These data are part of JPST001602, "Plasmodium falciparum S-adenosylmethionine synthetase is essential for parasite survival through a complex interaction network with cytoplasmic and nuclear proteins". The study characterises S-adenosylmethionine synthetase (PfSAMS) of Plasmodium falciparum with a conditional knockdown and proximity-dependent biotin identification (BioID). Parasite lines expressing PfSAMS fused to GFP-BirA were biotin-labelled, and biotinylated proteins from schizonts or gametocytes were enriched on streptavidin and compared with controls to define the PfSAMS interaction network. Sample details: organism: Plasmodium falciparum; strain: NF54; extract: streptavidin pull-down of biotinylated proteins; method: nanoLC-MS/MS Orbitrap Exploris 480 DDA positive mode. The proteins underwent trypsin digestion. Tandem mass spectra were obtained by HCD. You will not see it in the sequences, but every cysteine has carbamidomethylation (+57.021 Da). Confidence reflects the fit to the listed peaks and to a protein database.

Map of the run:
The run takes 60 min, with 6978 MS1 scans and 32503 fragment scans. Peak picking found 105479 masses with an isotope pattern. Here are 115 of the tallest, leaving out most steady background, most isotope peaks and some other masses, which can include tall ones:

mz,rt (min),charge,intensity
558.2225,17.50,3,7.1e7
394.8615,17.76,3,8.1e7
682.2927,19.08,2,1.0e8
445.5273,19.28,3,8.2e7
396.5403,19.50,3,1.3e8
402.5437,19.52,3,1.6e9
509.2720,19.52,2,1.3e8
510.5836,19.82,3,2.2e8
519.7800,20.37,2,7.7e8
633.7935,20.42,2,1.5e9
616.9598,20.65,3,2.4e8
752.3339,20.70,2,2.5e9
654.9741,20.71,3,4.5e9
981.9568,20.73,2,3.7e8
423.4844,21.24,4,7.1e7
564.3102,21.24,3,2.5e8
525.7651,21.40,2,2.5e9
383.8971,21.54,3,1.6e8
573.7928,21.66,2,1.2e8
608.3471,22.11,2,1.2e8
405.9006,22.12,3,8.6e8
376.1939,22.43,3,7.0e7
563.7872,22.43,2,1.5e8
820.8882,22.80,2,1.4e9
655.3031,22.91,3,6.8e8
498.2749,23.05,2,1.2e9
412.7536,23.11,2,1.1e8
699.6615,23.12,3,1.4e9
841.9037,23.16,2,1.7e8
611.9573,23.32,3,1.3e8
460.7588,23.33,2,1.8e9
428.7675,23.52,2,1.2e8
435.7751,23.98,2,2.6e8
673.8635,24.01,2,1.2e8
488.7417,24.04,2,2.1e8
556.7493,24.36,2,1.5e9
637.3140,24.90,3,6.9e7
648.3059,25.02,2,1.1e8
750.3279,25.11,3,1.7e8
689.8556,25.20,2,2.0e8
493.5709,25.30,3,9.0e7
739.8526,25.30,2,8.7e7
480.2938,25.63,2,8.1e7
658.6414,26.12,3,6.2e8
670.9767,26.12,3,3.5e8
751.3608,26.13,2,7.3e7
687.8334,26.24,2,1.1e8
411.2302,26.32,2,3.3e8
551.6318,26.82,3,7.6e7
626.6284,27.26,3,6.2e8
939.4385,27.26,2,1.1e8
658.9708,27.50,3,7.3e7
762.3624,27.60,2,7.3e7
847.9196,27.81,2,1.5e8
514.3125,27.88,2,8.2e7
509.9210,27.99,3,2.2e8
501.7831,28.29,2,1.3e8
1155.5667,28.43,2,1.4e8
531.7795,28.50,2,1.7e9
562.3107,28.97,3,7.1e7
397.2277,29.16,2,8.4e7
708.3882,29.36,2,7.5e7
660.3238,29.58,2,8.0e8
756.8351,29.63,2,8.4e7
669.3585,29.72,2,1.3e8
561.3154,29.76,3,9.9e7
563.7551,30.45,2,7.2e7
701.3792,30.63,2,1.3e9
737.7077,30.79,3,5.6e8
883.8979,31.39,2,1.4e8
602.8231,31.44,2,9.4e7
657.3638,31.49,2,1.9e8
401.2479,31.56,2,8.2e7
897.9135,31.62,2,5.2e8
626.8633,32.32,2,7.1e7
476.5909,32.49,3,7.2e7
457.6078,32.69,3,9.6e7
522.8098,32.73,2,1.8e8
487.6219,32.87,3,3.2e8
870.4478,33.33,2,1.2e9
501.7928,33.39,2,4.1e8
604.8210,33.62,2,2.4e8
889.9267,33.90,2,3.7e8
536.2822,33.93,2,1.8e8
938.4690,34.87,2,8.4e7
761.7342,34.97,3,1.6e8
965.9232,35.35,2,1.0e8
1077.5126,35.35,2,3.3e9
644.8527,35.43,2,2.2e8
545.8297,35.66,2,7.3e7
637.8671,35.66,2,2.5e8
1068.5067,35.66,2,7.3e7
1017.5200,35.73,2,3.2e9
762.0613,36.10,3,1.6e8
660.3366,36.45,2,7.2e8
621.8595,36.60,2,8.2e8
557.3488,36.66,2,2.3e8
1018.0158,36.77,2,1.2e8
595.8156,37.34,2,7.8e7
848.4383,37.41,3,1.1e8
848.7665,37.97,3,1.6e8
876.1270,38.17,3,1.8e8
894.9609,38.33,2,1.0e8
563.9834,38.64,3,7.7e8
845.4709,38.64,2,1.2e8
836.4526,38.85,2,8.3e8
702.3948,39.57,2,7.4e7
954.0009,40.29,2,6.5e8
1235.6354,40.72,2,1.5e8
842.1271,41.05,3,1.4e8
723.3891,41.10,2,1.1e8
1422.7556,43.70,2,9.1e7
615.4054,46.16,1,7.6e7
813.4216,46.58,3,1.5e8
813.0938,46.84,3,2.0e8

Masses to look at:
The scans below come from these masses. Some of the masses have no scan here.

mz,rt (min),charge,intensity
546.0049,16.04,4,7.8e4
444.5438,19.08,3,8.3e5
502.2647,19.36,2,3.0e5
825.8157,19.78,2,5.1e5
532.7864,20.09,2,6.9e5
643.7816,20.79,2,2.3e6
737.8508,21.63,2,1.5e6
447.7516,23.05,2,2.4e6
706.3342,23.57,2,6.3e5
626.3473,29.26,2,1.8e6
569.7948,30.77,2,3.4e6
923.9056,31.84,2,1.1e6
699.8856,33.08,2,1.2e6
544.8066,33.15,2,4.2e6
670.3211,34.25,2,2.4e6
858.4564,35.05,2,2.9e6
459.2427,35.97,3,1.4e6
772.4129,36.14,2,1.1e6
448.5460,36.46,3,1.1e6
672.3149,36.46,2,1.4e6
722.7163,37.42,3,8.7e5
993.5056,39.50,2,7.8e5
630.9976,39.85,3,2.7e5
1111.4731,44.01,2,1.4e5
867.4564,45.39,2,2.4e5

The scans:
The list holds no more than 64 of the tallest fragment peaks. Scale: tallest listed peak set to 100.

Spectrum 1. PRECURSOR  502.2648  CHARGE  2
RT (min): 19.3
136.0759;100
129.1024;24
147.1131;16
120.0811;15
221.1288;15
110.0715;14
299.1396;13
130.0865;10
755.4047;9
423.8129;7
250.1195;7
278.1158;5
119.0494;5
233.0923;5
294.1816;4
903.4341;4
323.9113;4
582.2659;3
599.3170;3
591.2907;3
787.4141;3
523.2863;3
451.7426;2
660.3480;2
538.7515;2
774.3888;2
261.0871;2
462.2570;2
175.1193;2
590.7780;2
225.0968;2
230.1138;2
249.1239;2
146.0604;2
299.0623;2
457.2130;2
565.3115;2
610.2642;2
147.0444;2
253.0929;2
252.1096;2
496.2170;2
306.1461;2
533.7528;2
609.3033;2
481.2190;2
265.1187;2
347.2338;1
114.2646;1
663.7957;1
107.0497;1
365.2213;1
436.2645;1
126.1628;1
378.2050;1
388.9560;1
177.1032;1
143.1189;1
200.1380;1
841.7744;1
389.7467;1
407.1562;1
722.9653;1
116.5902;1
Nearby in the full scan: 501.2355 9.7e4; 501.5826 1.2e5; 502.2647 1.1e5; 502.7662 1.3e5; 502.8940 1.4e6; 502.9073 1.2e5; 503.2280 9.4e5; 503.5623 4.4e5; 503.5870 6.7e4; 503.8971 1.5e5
Identified fragments: 129.1024 y1-H2O, 147.1131 y1, 120.0811 Imm-F, 221.1288 a2, 110.0715 Imm-H, 130.0865 y1-NH3, 755.4047 y7, 599.3170 y5, 451.7426 y8++, 462.2570 y4, 249.1239 b2, 306.1461 b3, 347.2338 y3, 378.2050 y7++
Likeliest peptide: TFGVHDSIK (0.99)

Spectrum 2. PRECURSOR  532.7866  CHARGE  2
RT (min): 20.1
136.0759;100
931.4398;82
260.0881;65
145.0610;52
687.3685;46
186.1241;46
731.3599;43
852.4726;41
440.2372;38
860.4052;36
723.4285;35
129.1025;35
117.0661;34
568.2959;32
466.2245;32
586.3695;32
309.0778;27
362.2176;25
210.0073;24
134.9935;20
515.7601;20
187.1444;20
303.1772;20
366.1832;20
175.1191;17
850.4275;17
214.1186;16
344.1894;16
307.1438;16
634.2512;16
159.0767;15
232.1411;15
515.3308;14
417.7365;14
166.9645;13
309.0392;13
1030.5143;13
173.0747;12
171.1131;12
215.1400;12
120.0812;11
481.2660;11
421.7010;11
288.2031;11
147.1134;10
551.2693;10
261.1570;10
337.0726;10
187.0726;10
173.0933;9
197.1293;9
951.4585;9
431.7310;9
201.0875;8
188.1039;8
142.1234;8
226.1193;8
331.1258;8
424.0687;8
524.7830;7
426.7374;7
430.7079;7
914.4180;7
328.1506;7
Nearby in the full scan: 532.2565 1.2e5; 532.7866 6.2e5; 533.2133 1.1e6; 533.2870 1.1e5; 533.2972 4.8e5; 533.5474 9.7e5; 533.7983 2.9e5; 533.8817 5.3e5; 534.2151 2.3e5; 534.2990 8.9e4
Identified fragments: 136.0759 Imm-Y, 687.3685 y6, 129.1025 y1-H2O, 187.1444 a2, 850.4275 y7, 344.1894 y6++, 215.1400 b2, 147.1134 y1, 261.1570 y2, 197.1293 b2-H2O
Likeliest peptide: LTYPETVNK (0.95)
Further peaks fit a co-eluting peptide: NVEHALNLR/2 at m/z 533.30, with 175.1191 y1, 214.1186 b2, 288.2031 y2, 515.3308 y4, 586.3695 y5, 723.4285 y6, 852.4726 y7

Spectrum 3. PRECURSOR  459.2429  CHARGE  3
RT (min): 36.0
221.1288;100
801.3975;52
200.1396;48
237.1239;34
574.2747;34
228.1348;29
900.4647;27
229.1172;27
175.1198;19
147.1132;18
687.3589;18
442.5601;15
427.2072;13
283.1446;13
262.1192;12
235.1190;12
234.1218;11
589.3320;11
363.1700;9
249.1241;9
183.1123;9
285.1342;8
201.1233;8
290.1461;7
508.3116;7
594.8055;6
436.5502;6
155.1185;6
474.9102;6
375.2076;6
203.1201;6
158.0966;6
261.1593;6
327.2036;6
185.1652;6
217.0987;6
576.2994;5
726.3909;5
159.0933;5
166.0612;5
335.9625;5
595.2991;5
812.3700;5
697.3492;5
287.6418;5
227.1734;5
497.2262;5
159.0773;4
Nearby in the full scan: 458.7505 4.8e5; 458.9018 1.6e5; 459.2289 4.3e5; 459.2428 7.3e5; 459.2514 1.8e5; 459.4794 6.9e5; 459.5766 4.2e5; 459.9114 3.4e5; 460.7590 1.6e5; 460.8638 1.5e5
Identified fragments: 221.1288 a2, 801.3975 y6, 200.1396 internal NL-CO, 574.2747 y4, 228.1348 internal NL, 900.4647 y7, 175.1198 y1, 687.3589 y5, 427.2072 y3, 262.1192 internal FN, 363.1700 b3, 249.1241 b2, 285.1342 internal FH, 290.1461 y2, 261.1593 internal IF, 327.2036 internal NLV, 287.6418 y4++
Likeliest peptide: TFNLVNIFHDR (0.99)

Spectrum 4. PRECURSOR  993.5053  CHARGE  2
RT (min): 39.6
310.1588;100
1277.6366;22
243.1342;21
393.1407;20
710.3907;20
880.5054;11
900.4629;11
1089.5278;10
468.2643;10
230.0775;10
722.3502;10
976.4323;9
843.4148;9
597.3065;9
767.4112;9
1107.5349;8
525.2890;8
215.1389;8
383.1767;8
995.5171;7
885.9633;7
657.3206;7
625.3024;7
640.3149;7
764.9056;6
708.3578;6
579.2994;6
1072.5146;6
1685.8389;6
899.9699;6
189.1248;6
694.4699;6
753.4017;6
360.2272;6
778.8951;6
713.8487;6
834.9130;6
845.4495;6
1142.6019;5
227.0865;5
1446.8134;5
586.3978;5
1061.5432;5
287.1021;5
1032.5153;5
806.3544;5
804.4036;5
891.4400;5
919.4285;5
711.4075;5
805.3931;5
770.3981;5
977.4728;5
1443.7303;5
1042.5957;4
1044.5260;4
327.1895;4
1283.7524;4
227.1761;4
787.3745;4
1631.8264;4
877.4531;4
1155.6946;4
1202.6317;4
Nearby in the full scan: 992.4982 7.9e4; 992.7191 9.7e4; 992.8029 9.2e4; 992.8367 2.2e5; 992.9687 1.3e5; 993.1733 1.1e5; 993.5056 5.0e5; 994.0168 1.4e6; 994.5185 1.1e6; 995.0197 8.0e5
Identified fragments: 393.1407 b3, 230.0775 b2, 360.2272 y3, 1446.8134 y12, 586.3978 y5, 1042.5957 y9, 1283.7524 y11, 1155.6946 y10
Likeliest peptide: NDYFYQLNNDILLNVK (0.90)

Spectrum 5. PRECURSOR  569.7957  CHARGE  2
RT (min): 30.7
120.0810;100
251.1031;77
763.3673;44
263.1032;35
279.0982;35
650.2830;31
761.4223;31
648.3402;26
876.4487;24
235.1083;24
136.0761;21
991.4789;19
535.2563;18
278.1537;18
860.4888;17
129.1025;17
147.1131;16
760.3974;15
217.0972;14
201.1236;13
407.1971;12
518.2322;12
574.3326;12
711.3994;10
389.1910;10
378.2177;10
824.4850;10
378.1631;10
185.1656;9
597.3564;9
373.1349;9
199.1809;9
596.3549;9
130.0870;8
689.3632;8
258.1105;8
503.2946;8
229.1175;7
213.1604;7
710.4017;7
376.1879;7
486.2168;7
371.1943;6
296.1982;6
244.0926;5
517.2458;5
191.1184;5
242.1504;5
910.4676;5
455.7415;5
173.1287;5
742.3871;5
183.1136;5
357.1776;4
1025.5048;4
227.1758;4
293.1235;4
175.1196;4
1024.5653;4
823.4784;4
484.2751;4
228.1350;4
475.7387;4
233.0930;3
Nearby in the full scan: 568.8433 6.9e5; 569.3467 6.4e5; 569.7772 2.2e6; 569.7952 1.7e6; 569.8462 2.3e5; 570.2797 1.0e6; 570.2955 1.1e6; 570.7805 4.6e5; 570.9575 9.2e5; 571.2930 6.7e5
Identified fragments: 251.1031 a2, 279.0982 b2, 761.4223 y6, 648.3402 y5, 136.0761 Imm-Y, 535.2563 y4, 278.1537 y2, 860.4888 y7, 129.1025 y1-H2O, 147.1131 y1, 407.1971 y3, 518.2322 y4-NH3, 378.1631 b3, 130.0870 y1-NH3, 371.1943 internal LQE, 517.2458 y4-H2O, 484.2751 internal ILQE
Likeliest peptide: DYVILQEMK (0.99)

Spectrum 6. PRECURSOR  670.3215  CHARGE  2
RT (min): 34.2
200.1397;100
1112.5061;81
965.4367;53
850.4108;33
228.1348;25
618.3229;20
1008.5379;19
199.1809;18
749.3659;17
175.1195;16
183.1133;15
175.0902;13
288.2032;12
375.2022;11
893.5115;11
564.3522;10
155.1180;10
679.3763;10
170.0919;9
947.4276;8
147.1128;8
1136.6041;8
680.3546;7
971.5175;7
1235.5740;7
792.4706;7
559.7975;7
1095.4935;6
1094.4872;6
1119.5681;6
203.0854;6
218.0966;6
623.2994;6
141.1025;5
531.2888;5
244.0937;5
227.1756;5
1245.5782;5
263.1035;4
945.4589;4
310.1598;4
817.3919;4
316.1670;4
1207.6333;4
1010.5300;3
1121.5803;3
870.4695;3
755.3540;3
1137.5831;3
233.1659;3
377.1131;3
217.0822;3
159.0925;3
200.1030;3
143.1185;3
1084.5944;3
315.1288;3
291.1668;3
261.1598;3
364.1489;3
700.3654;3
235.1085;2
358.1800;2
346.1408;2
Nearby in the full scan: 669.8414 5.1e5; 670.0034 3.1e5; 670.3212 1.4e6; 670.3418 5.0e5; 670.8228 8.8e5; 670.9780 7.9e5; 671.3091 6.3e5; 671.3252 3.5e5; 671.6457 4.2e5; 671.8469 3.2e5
Identified fragments: 200.1397 a2, 1112.5061 y9, 965.4367 y8, 850.4108 y7, 228.1348 b2, 618.3229 y5, 749.3659 y6, 175.1195 y1, 288.2032 y2, 375.2022 b3, 947.4276 y8-H2O, 1095.4935 y9-H2O iso1, 1094.4872 y9-H2O, 531.2888 y4, 244.0937 internal NE, 263.1035 internal FD, 233.1659 internal LF-CO, 217.0822 internal DT, 261.1598 internal LF, 364.1489 internal FDT, 235.1085 internal FD-CO, 358.1800 b3-NH3, 346.1408 internal FDT-H2O
Likeliest peptide: NLFDTMSNELR (0.99)
Further peaks fit a co-eluting peptide: IICDTYGGWGAHGGGAFSGK/3 at m/z 670.98, with 147.1128 y1, 227.1756 b2, 291.1668 y3, 817.3919 y9, 945.4589 y11, 1245.5782 y14

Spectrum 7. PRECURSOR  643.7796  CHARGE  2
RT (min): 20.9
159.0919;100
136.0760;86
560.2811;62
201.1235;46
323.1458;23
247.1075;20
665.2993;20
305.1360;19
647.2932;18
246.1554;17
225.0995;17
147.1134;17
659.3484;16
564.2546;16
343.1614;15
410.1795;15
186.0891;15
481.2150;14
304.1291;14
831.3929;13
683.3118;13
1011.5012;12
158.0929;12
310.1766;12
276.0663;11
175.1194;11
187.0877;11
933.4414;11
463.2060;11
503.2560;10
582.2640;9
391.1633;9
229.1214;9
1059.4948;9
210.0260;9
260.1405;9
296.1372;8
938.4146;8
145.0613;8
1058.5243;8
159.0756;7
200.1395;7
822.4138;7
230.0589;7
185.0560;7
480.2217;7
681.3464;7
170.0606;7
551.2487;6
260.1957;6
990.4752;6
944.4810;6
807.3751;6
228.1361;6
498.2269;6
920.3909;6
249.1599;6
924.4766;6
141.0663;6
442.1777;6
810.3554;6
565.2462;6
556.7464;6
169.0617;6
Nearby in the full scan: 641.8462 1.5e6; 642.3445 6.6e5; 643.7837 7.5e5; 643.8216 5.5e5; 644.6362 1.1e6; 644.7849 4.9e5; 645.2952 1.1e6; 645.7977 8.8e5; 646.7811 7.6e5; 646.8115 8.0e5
Identified fragments: 136.0760 Imm-Y, 147.1134 y1, 1011.5012 y9, 310.1766 y2, 276.0663 b2, 681.3464 y5, 924.4766 y8
Likeliest peptide: CDSGSVELEYK (0.90)

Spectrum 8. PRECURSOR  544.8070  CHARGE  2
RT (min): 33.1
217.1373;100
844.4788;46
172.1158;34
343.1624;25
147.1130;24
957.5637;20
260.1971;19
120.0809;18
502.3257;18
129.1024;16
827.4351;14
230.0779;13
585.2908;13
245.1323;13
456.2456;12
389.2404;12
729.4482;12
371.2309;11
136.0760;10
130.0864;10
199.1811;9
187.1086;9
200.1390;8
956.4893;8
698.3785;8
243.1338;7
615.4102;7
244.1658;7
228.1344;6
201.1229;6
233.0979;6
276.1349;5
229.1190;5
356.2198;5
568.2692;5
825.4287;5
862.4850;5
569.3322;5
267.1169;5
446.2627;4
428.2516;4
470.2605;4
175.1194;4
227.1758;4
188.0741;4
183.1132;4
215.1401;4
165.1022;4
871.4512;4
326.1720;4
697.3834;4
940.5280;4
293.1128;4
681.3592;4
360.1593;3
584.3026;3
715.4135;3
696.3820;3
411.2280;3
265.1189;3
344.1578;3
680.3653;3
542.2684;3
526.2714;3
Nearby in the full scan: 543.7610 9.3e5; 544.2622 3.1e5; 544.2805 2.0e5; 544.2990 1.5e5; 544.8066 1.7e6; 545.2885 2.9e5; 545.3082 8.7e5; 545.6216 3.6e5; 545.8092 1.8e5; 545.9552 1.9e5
Identified fragments: 217.1373 a2, 844.4788 y7, 343.1624 internal LDN, 147.1130 y1, 957.5637 y8, 260.1971 y2, 502.3257 y4, 129.1024 y1-H2O, 230.0779 internal DN, 245.1323 b2, 456.2456 internal LDNI, 389.2404 y3, 729.4482 y6, 371.2309 y3-H2O, 130.0864 y1-NH3, 199.1811 internal II-CO, 200.1390 internal NI-CO, 243.1338 internal IE, 615.4102 y5, 228.1344 internal NI, 201.1229 internal LD-CO, 229.1190 internal LD, 356.2198 internal IIE, 470.2605 internal NIIE, 227.1758 internal II, 215.1401 internal IE-CO, 940.5280 y8-NH3, 360.1593 b3
Likeliest peptide: MLDNIIEIK (0.99)

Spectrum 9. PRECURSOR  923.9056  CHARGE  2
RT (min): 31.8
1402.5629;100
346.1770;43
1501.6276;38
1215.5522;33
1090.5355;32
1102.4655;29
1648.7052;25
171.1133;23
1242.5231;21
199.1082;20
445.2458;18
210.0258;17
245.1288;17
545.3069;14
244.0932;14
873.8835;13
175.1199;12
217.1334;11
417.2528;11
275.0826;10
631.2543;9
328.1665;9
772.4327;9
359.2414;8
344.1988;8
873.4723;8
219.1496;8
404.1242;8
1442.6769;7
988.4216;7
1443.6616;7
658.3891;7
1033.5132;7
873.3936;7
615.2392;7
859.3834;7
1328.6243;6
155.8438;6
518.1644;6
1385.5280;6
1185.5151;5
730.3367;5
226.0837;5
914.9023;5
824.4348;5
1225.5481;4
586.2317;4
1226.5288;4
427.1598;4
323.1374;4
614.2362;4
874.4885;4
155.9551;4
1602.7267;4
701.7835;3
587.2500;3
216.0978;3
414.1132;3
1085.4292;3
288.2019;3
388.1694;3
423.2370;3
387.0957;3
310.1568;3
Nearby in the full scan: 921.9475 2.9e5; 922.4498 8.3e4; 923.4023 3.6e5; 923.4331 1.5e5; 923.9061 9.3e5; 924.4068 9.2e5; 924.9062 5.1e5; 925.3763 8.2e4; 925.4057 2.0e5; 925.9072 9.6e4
Identified fragments: 1215.5522 y9, 1102.4655 y8, 244.0932 b2, 175.1199 y1, 631.2543 b5, 404.1242 b3, 1442.6769 y11, 988.4216 y7, 859.3834 y6, 1328.6243 y10, 518.1644 b4, 730.3367 y5, 226.0837 b2-H2O, 216.0978 a2, 1085.4292 y8-NH3, 388.1694 internal CNI, 423.2370 y3, 387.0957 b3-NH3
Likeliest peptide: NECNIINEECFTFR isolated at M+1 (0.99)

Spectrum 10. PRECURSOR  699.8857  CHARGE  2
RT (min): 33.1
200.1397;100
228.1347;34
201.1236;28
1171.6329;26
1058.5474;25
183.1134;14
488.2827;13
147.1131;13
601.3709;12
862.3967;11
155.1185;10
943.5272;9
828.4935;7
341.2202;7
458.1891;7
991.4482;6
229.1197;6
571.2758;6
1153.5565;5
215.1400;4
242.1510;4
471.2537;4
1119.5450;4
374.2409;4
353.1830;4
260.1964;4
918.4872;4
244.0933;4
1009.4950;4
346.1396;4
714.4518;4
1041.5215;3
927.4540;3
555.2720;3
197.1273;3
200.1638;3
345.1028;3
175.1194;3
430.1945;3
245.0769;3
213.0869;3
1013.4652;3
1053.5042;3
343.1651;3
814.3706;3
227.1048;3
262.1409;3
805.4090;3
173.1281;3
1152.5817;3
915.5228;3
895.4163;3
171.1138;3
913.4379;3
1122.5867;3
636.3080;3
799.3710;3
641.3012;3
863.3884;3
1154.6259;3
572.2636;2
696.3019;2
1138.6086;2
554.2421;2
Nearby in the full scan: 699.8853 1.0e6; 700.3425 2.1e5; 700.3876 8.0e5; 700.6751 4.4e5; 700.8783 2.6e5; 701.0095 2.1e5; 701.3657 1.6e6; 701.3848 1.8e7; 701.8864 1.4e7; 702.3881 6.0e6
Identified fragments: 200.1397 a2, 228.1347 b2, 201.1236 internal ID-CO, 1171.6329 y10, 1058.5474 y9, 488.2827 y4, 147.1131 y1, 601.3709 y5, 943.5272 y8, 828.4935 y7, 341.2202 b3, 458.1891 internal IDDN, 229.1197 internal ID, 571.2758 b5, 471.2537 y4-NH3, 374.2409 y3, 260.1964 y2, 714.4518 y6, 1041.5215 y9-NH3, 345.1028 internal DDN, 554.2421 b5-NH3
Likeliest peptide: NIIDDNIINNIK (0.99)

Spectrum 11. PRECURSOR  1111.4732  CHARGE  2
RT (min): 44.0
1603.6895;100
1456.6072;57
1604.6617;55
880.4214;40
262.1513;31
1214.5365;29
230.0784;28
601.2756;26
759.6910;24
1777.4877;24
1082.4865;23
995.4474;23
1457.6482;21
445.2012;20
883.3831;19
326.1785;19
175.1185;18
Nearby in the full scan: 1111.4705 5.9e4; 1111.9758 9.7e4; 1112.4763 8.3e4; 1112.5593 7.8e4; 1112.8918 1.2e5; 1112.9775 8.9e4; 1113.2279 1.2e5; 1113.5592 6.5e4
Identified fragments: 1603.6895 y13, 1456.6072 y12, 880.4214 y7, 262.1513 y2, 230.0784 internal DN, 1082.4865 y9, 995.4474 y8, 175.1185 y1
Likeliest peptide: EFDNIFDQMSDELDNFSR (0.90)

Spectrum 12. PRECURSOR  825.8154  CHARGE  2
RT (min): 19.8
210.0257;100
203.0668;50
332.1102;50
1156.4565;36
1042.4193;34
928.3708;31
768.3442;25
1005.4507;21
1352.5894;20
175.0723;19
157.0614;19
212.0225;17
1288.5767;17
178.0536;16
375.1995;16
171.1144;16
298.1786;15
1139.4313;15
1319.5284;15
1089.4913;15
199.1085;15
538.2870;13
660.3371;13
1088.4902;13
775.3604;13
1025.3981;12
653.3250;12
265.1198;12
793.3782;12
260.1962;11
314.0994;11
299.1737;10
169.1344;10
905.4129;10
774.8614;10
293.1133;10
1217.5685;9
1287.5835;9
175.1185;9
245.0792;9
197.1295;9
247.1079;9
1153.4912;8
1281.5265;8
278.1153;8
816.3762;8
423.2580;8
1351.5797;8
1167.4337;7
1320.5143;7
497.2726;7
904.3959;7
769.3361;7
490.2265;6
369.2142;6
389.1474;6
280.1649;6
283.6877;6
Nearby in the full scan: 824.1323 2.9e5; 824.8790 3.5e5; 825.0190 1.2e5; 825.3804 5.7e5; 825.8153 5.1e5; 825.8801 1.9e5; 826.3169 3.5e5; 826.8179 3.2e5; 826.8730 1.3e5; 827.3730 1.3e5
Identified fragments: 203.0668 b2, 332.1102 b3, 1156.4565 y9, 1042.4193 y8, 928.3708 y7, 768.3442 y6, 175.0723 a2, 1139.4313 y9-NH3, 1319.5284 y10, 538.2870 y4, 1025.3981 y8-NH3, 653.3250 y5, 260.1962 y2, 314.0994 b3-H2O, 423.2580 y3
Likeliest peptide: SDEYNNCDDDYIK (0.99)

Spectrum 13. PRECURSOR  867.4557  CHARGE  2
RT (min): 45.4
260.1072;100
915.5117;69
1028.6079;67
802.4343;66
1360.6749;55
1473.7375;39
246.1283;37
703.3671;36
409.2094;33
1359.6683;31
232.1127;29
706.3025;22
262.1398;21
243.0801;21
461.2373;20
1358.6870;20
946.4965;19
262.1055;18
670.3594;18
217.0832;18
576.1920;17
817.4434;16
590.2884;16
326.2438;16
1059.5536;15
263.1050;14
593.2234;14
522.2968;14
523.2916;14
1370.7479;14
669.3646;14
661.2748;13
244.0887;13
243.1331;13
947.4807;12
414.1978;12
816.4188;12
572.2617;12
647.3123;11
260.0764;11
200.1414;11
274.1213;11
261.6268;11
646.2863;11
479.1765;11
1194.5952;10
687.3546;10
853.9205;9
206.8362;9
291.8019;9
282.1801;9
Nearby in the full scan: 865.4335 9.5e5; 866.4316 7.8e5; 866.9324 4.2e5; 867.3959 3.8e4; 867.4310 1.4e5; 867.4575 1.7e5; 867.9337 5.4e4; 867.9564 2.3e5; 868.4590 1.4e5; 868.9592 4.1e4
Identified fragments: 915.5117 y8, 1028.6079 y9, 802.4343 y7, 703.3671 y6, 706.3025 b6, 461.2373 y4, 217.0832 b2, 576.1920 b5-NH3, 590.2884 y5, 326.2438 internal LIV, 593.2234 b5, 1370.7479 y12, 572.2617 y5-H2O, 479.1765 b4
Likeliest peptide: TDFDNLLIVLENAEK (0.99)

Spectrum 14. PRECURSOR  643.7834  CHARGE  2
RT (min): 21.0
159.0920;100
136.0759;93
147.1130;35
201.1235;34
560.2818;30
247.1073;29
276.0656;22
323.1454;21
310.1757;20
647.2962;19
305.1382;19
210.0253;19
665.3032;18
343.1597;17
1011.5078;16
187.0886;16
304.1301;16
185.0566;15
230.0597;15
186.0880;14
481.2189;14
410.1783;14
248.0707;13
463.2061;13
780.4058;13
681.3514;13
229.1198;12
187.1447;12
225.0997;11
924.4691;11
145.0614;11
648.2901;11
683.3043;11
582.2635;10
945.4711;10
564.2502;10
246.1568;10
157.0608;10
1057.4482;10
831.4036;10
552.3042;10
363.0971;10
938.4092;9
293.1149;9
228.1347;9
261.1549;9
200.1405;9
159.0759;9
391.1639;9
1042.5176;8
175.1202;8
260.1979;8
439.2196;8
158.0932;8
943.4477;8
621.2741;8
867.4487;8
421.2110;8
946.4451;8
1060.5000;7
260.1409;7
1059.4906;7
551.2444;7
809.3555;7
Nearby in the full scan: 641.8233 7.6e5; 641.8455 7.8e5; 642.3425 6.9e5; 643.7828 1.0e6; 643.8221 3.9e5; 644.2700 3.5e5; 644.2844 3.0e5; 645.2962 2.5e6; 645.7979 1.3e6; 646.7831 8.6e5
The same precursor as scan 7 and at about the same time. Recurring here: that scan's b2, y1, y2, y5, y8 and y9.
Identified fragments: 136.0759 Imm-Y, 147.1130 y1, 276.0656 b2, 310.1757 y2, 1011.5078 y9, 248.0707 a2, 681.3514 y5, 924.4691 y8, 552.3042 y4, 363.0971 b3, 439.2196 y3, 867.4487 y7, 421.2110 y3-H2O
Likeliest peptide: CDSGSVELEYK (0.99)

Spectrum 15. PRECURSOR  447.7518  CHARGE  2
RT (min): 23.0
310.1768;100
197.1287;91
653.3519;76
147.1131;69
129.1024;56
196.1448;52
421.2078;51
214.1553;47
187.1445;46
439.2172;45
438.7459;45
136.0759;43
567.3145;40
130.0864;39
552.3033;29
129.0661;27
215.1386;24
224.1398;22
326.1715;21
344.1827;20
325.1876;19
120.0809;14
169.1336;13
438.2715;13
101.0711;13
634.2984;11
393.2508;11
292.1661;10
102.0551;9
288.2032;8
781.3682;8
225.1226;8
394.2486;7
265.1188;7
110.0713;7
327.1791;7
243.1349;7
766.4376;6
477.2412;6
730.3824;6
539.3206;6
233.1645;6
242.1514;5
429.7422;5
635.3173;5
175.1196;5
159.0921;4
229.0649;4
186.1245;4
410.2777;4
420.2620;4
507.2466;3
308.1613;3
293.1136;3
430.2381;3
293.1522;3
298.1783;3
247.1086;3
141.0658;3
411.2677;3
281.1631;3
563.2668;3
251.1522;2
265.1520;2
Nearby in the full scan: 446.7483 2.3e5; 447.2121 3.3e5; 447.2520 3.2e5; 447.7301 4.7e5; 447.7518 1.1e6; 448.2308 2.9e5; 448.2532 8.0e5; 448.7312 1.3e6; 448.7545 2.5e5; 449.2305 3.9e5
Identified fragments: 653.3519 y5, 147.1131 y1, 129.1024 y1-H2O, 214.1553 a2, 438.7459 precursor-H2O++, 136.0759 Imm-Y, 130.0864 y1-NH3, 552.3033 y4, 224.1398 b2-H2O, 326.1715 b3-NH3, 325.1876 b3-H2O, 101.0711 a1, 102.0551 Imm-E, 225.1226 b2-NH3, 327.1791 y5++, 766.4376 y6, 730.3824 b6-H2O, 242.1514 b2, 507.2466 internal TYLE
Likeliest peptide: QLTYLEK (0.45) / QLTLYEK (0.40) / QIITYEK (0.05)

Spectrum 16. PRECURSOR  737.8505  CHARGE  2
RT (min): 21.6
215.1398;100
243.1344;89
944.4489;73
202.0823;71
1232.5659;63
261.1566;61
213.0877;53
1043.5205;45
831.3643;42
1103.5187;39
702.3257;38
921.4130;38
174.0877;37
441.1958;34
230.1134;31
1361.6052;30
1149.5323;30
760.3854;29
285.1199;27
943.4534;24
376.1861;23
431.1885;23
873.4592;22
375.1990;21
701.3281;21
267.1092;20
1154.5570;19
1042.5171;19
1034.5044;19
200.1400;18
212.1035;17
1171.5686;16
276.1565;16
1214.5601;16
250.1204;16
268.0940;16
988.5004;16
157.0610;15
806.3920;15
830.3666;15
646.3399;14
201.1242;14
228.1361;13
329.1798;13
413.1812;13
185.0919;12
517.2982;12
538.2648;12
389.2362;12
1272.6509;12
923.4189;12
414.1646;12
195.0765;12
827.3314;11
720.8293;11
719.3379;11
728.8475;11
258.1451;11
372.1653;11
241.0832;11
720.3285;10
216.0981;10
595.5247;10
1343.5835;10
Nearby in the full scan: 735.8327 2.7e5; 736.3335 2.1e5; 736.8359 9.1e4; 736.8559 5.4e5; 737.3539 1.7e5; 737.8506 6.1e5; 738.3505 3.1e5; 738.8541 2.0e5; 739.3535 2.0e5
Identified fragments: 215.1398 a2, 243.1344 b2, 1232.5659 y10, 1103.5187 y9, 1361.6052 y11, 760.3854 y6, 873.4592 y7, 276.1565 y2, 1214.5601 y10-H2O, 988.5004 y8, 646.3399 y5, 517.2982 y4, 389.2362 y3, 728.8475 precursor-H2O++, 258.1451 y2-H2O, 1343.5835 y11-H2O
Likeliest peptide: IEEDDLNEQIEK (0.99)
Further peaks fit a co-eluting peptide: NSTQVIEYYNNK/2 at m/z 736.86, with 202.0823 b2, 261.1566 y2, 375.1990 y3, 431.1885 b4, 538.2648 y4, 701.3281 y5, 830.3666 y6, 943.4534 y7, 1042.5171 y8

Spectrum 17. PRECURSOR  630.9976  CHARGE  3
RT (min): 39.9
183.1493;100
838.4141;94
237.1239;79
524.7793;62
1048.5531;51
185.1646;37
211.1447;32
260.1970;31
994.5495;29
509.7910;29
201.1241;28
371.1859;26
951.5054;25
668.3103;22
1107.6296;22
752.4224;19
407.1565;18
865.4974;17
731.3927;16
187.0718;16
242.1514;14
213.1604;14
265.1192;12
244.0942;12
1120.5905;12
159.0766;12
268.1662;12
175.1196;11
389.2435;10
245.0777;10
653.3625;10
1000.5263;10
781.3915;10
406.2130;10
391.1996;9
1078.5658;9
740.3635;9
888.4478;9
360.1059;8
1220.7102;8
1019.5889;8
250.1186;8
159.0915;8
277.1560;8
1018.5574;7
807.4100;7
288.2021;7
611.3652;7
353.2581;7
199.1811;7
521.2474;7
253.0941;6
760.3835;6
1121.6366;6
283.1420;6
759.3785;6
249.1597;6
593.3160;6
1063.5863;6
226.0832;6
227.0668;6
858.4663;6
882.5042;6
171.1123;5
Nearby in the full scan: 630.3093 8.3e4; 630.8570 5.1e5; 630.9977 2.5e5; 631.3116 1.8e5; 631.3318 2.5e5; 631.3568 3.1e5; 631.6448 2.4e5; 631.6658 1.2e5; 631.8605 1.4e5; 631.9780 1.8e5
Identified fragments: 237.1239 a2, 994.5495 y8, 1107.6296 y9, 752.4224 y6, 865.4974 y7, 265.1192 b2, 175.1196 y1, 1220.7102 y10, 288.2021 y2
Likeliest peptide: TYENYLIELVNNHLR (0.99)

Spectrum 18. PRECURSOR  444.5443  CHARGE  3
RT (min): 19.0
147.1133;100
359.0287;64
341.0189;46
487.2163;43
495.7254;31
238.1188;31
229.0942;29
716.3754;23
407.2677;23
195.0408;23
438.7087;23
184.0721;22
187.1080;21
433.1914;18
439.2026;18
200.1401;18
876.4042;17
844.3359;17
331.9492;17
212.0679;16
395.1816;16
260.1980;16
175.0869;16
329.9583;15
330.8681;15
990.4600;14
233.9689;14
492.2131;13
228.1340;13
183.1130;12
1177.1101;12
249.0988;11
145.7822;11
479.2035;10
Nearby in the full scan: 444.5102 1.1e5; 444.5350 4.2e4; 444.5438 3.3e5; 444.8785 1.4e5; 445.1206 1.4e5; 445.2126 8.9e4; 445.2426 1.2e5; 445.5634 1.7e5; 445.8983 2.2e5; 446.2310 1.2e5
Identified fragments: 147.1133 y1, 487.2163 y8-NH3++, 495.7254 y8++, 229.0942 b2, 716.3754 y6, 407.2677 y3, 438.7087 y7++, 200.1401 internal NI-CO, 876.4042 y7, 212.0679 b2-NH3, 260.1980 y2, 990.4600 y8, 228.1340 internal NI
Likeliest peptide: NNINCGDHFIK (0.99)

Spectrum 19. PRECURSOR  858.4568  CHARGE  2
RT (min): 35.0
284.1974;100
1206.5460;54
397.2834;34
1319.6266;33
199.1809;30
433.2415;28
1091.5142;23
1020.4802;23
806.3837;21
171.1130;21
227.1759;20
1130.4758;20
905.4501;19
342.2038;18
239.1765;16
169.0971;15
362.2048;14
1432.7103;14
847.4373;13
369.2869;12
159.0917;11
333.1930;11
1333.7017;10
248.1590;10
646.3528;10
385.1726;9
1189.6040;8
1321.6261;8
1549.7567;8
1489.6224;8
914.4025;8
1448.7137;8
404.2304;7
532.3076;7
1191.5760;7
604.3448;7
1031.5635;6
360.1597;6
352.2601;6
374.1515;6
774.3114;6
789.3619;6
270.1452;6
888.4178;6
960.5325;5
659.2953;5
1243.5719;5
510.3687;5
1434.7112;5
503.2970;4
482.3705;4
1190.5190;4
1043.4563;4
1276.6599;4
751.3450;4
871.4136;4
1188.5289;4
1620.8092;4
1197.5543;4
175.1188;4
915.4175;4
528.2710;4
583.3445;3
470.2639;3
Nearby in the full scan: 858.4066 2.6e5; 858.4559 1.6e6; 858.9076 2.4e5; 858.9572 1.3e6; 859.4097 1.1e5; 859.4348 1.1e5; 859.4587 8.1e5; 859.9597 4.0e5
Identified fragments: 284.1974 b3, 1206.5460 y11, 397.2834 b4, 1319.6266 y12, 199.1809 internal II-CO, 433.2415 y4, 1091.5142 y10, 1020.4802 y9, 806.3837 y7, 171.1130 b2, 227.1759 internal II, 905.4501 y8, 342.2038 internal LLD, 362.2048 y3, 1432.7103 y13, 369.2869 a4, 248.1590 y2, 646.3528 y6, 532.3076 y5, 374.1515 internal VCN, 789.3619 y7-NH3, 888.4178 y8-NH3, 510.3687 b5, 482.3705 a5, 1188.5289 y11-H2O
Likeliest peptide: GIILLDADVCNVANTK (0.99)

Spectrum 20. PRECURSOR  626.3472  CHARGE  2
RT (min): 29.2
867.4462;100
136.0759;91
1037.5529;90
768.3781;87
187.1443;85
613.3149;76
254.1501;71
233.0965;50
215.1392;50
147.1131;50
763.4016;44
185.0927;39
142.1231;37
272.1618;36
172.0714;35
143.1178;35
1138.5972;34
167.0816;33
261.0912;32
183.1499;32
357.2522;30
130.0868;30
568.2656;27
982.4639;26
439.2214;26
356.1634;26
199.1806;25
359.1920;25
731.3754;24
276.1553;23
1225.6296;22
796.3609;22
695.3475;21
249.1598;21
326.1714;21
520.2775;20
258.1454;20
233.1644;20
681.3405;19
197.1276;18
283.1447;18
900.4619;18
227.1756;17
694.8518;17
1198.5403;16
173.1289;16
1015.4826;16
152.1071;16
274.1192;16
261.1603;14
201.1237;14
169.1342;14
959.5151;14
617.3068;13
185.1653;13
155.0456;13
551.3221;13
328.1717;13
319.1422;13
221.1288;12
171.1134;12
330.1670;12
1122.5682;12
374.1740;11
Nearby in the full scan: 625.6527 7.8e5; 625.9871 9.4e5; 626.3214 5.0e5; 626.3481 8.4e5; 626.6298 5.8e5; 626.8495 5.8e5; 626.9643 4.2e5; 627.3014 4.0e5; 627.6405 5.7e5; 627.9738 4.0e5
Identified fragments: 867.4462 y7, 136.0759 Imm-Y, 1037.5529 y9, 768.3781 y6, 187.1443 a2, 254.1501 b3-H2O, 215.1392 b2, 147.1131 y1, 272.1618 b3, 143.1178 internal GI-CO, 1138.5972 y10, 130.0868 y1-NH3, 568.2656 y4, 439.2214 y3, 276.1553 y2, 258.1454 y2-H2O, 681.3405 y5, 197.1276 b2-H2O, 173.1289 internal SI-CO, 201.1237 internal SI, 171.1134 internal GI, 330.1670 internal SIE
Likeliest peptide: LTGIVSIEYEK (0.99)
Further peaks fit a co-eluting peptide: EMILYPIDHPDKFEK/3 at m/z 625.65, with 261.0912 b2, 374.1740 b3, 551.3221 y4, 763.4016 y6, 900.4619 y7, 1015.4826 y8, 1225.6296 y10

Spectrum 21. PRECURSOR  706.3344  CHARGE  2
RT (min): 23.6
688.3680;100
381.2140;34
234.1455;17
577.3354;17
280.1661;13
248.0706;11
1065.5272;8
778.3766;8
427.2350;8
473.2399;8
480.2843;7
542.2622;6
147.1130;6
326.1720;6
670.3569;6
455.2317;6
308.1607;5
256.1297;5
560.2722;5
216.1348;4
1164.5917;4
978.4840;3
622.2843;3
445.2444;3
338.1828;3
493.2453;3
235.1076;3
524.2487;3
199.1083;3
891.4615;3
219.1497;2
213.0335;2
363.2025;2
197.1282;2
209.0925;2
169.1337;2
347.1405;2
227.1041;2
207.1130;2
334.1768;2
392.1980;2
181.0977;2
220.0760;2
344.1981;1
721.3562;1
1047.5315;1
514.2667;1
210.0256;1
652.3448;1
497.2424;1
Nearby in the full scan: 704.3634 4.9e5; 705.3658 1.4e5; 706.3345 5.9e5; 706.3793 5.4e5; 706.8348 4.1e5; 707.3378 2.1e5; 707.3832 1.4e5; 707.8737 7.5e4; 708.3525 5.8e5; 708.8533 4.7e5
Identified fragments: 248.0706 b2, 1065.5272 y10, 778.3766 y7, 147.1130 y1, 1164.5917 y11, 622.2843 y5, 493.2453 y4, 891.4615 y8, 347.1405 b3, 392.1980 y3, 220.0760 a2, 721.3562 y6
Likeliest peptide: SCVSSLGVETNMK (0.99)

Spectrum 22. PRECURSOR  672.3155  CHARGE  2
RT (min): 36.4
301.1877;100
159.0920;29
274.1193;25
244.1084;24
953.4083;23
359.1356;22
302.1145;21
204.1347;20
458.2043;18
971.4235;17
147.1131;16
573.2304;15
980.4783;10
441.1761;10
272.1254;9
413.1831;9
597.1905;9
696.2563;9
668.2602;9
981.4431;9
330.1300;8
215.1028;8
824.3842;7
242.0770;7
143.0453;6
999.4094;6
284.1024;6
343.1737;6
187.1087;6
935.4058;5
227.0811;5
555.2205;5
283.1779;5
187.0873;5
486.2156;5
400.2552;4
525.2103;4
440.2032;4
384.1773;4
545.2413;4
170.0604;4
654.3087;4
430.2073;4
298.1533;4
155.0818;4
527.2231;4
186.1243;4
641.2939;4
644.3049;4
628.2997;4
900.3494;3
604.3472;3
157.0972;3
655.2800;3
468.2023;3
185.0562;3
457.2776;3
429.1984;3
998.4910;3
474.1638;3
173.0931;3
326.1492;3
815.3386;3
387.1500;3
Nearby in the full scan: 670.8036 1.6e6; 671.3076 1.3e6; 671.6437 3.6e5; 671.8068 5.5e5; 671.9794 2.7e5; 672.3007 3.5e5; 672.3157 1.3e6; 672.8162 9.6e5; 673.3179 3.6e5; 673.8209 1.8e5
Identified fragments: 301.1877 y3, 159.0920 Imm-W, 274.1193 a2, 244.1084 internal WG, 359.1356 b3, 302.1145 b2, 204.1347 y2, 458.2043 b4, 147.1131 y1, 597.1905 b5, 696.2563 b6, 668.2602 a6, 284.1024 b2-H2O, 187.1087 y2-NH3, 283.1779 y3-H2O, 400.2552 y4, 430.2073 a4, 155.0818 internal PG, 186.1243 y2-H2O, 157.0972 internal GV
Likeliest peptide: DWGVDVFTVPGK with an aluminium ion in place of three protons (+23.958 Da); the site is not settled (0.90)

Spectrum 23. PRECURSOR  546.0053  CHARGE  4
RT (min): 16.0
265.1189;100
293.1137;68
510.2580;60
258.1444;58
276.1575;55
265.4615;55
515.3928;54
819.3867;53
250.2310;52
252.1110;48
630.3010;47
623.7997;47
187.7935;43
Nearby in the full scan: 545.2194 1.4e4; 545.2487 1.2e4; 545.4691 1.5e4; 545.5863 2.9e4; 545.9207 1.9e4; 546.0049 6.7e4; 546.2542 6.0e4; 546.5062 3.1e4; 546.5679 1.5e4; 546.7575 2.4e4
Identified fragments: 265.1189 a2, 293.1137 b2, 258.1444 y2-H2O, 276.1575 y2, 819.3867 y7, 630.3010 y16+++
Likeliest peptide: YELNEENKDNIKNEGDEK (0.60) / none of these (0.40)

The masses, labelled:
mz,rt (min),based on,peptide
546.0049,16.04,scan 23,YELNEENKDNIKNEGDEK (uncertain)
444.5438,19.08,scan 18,NNINCGDHFIK
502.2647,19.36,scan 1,TFGVHDSIK
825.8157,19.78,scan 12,SDEYNNCDDDYIK
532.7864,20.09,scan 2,LTYPETVNK
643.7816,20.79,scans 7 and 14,CDSGSVELEYK
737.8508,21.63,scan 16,IEEDDLNEQIEK
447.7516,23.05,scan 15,QLTYLEK (only a guess)
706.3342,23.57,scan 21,SCVSSLGVETNMK
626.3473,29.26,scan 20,LTGIVSIEYEK
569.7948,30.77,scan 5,DYVILQEMK
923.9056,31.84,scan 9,NECNIINEECFTFR isolated at M+1
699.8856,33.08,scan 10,NIIDDNIINNIK
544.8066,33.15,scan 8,MLDNIIEIK
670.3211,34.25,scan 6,NLFDTMSNELR
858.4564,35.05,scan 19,GIILLDADVCNVANTK
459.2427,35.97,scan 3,TFNLVNIFHDR
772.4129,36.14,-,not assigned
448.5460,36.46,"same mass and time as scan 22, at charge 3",DWGVDVFTVPGK + an aluminium ion in place of three protons (+23.958 Da) (site open)
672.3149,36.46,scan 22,"DWGVDVFTVPGK and an aluminium ion in place of three protons (+23.958 Da), position not fixed by the fragments"
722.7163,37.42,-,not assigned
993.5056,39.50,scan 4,NDYFYQLNNDILLNVK
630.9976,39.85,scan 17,TYENYLIELVNNHLR
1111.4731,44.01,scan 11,EFDNIFDQMSDELDNFSR
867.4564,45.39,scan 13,TDFDNLLIVLENAEK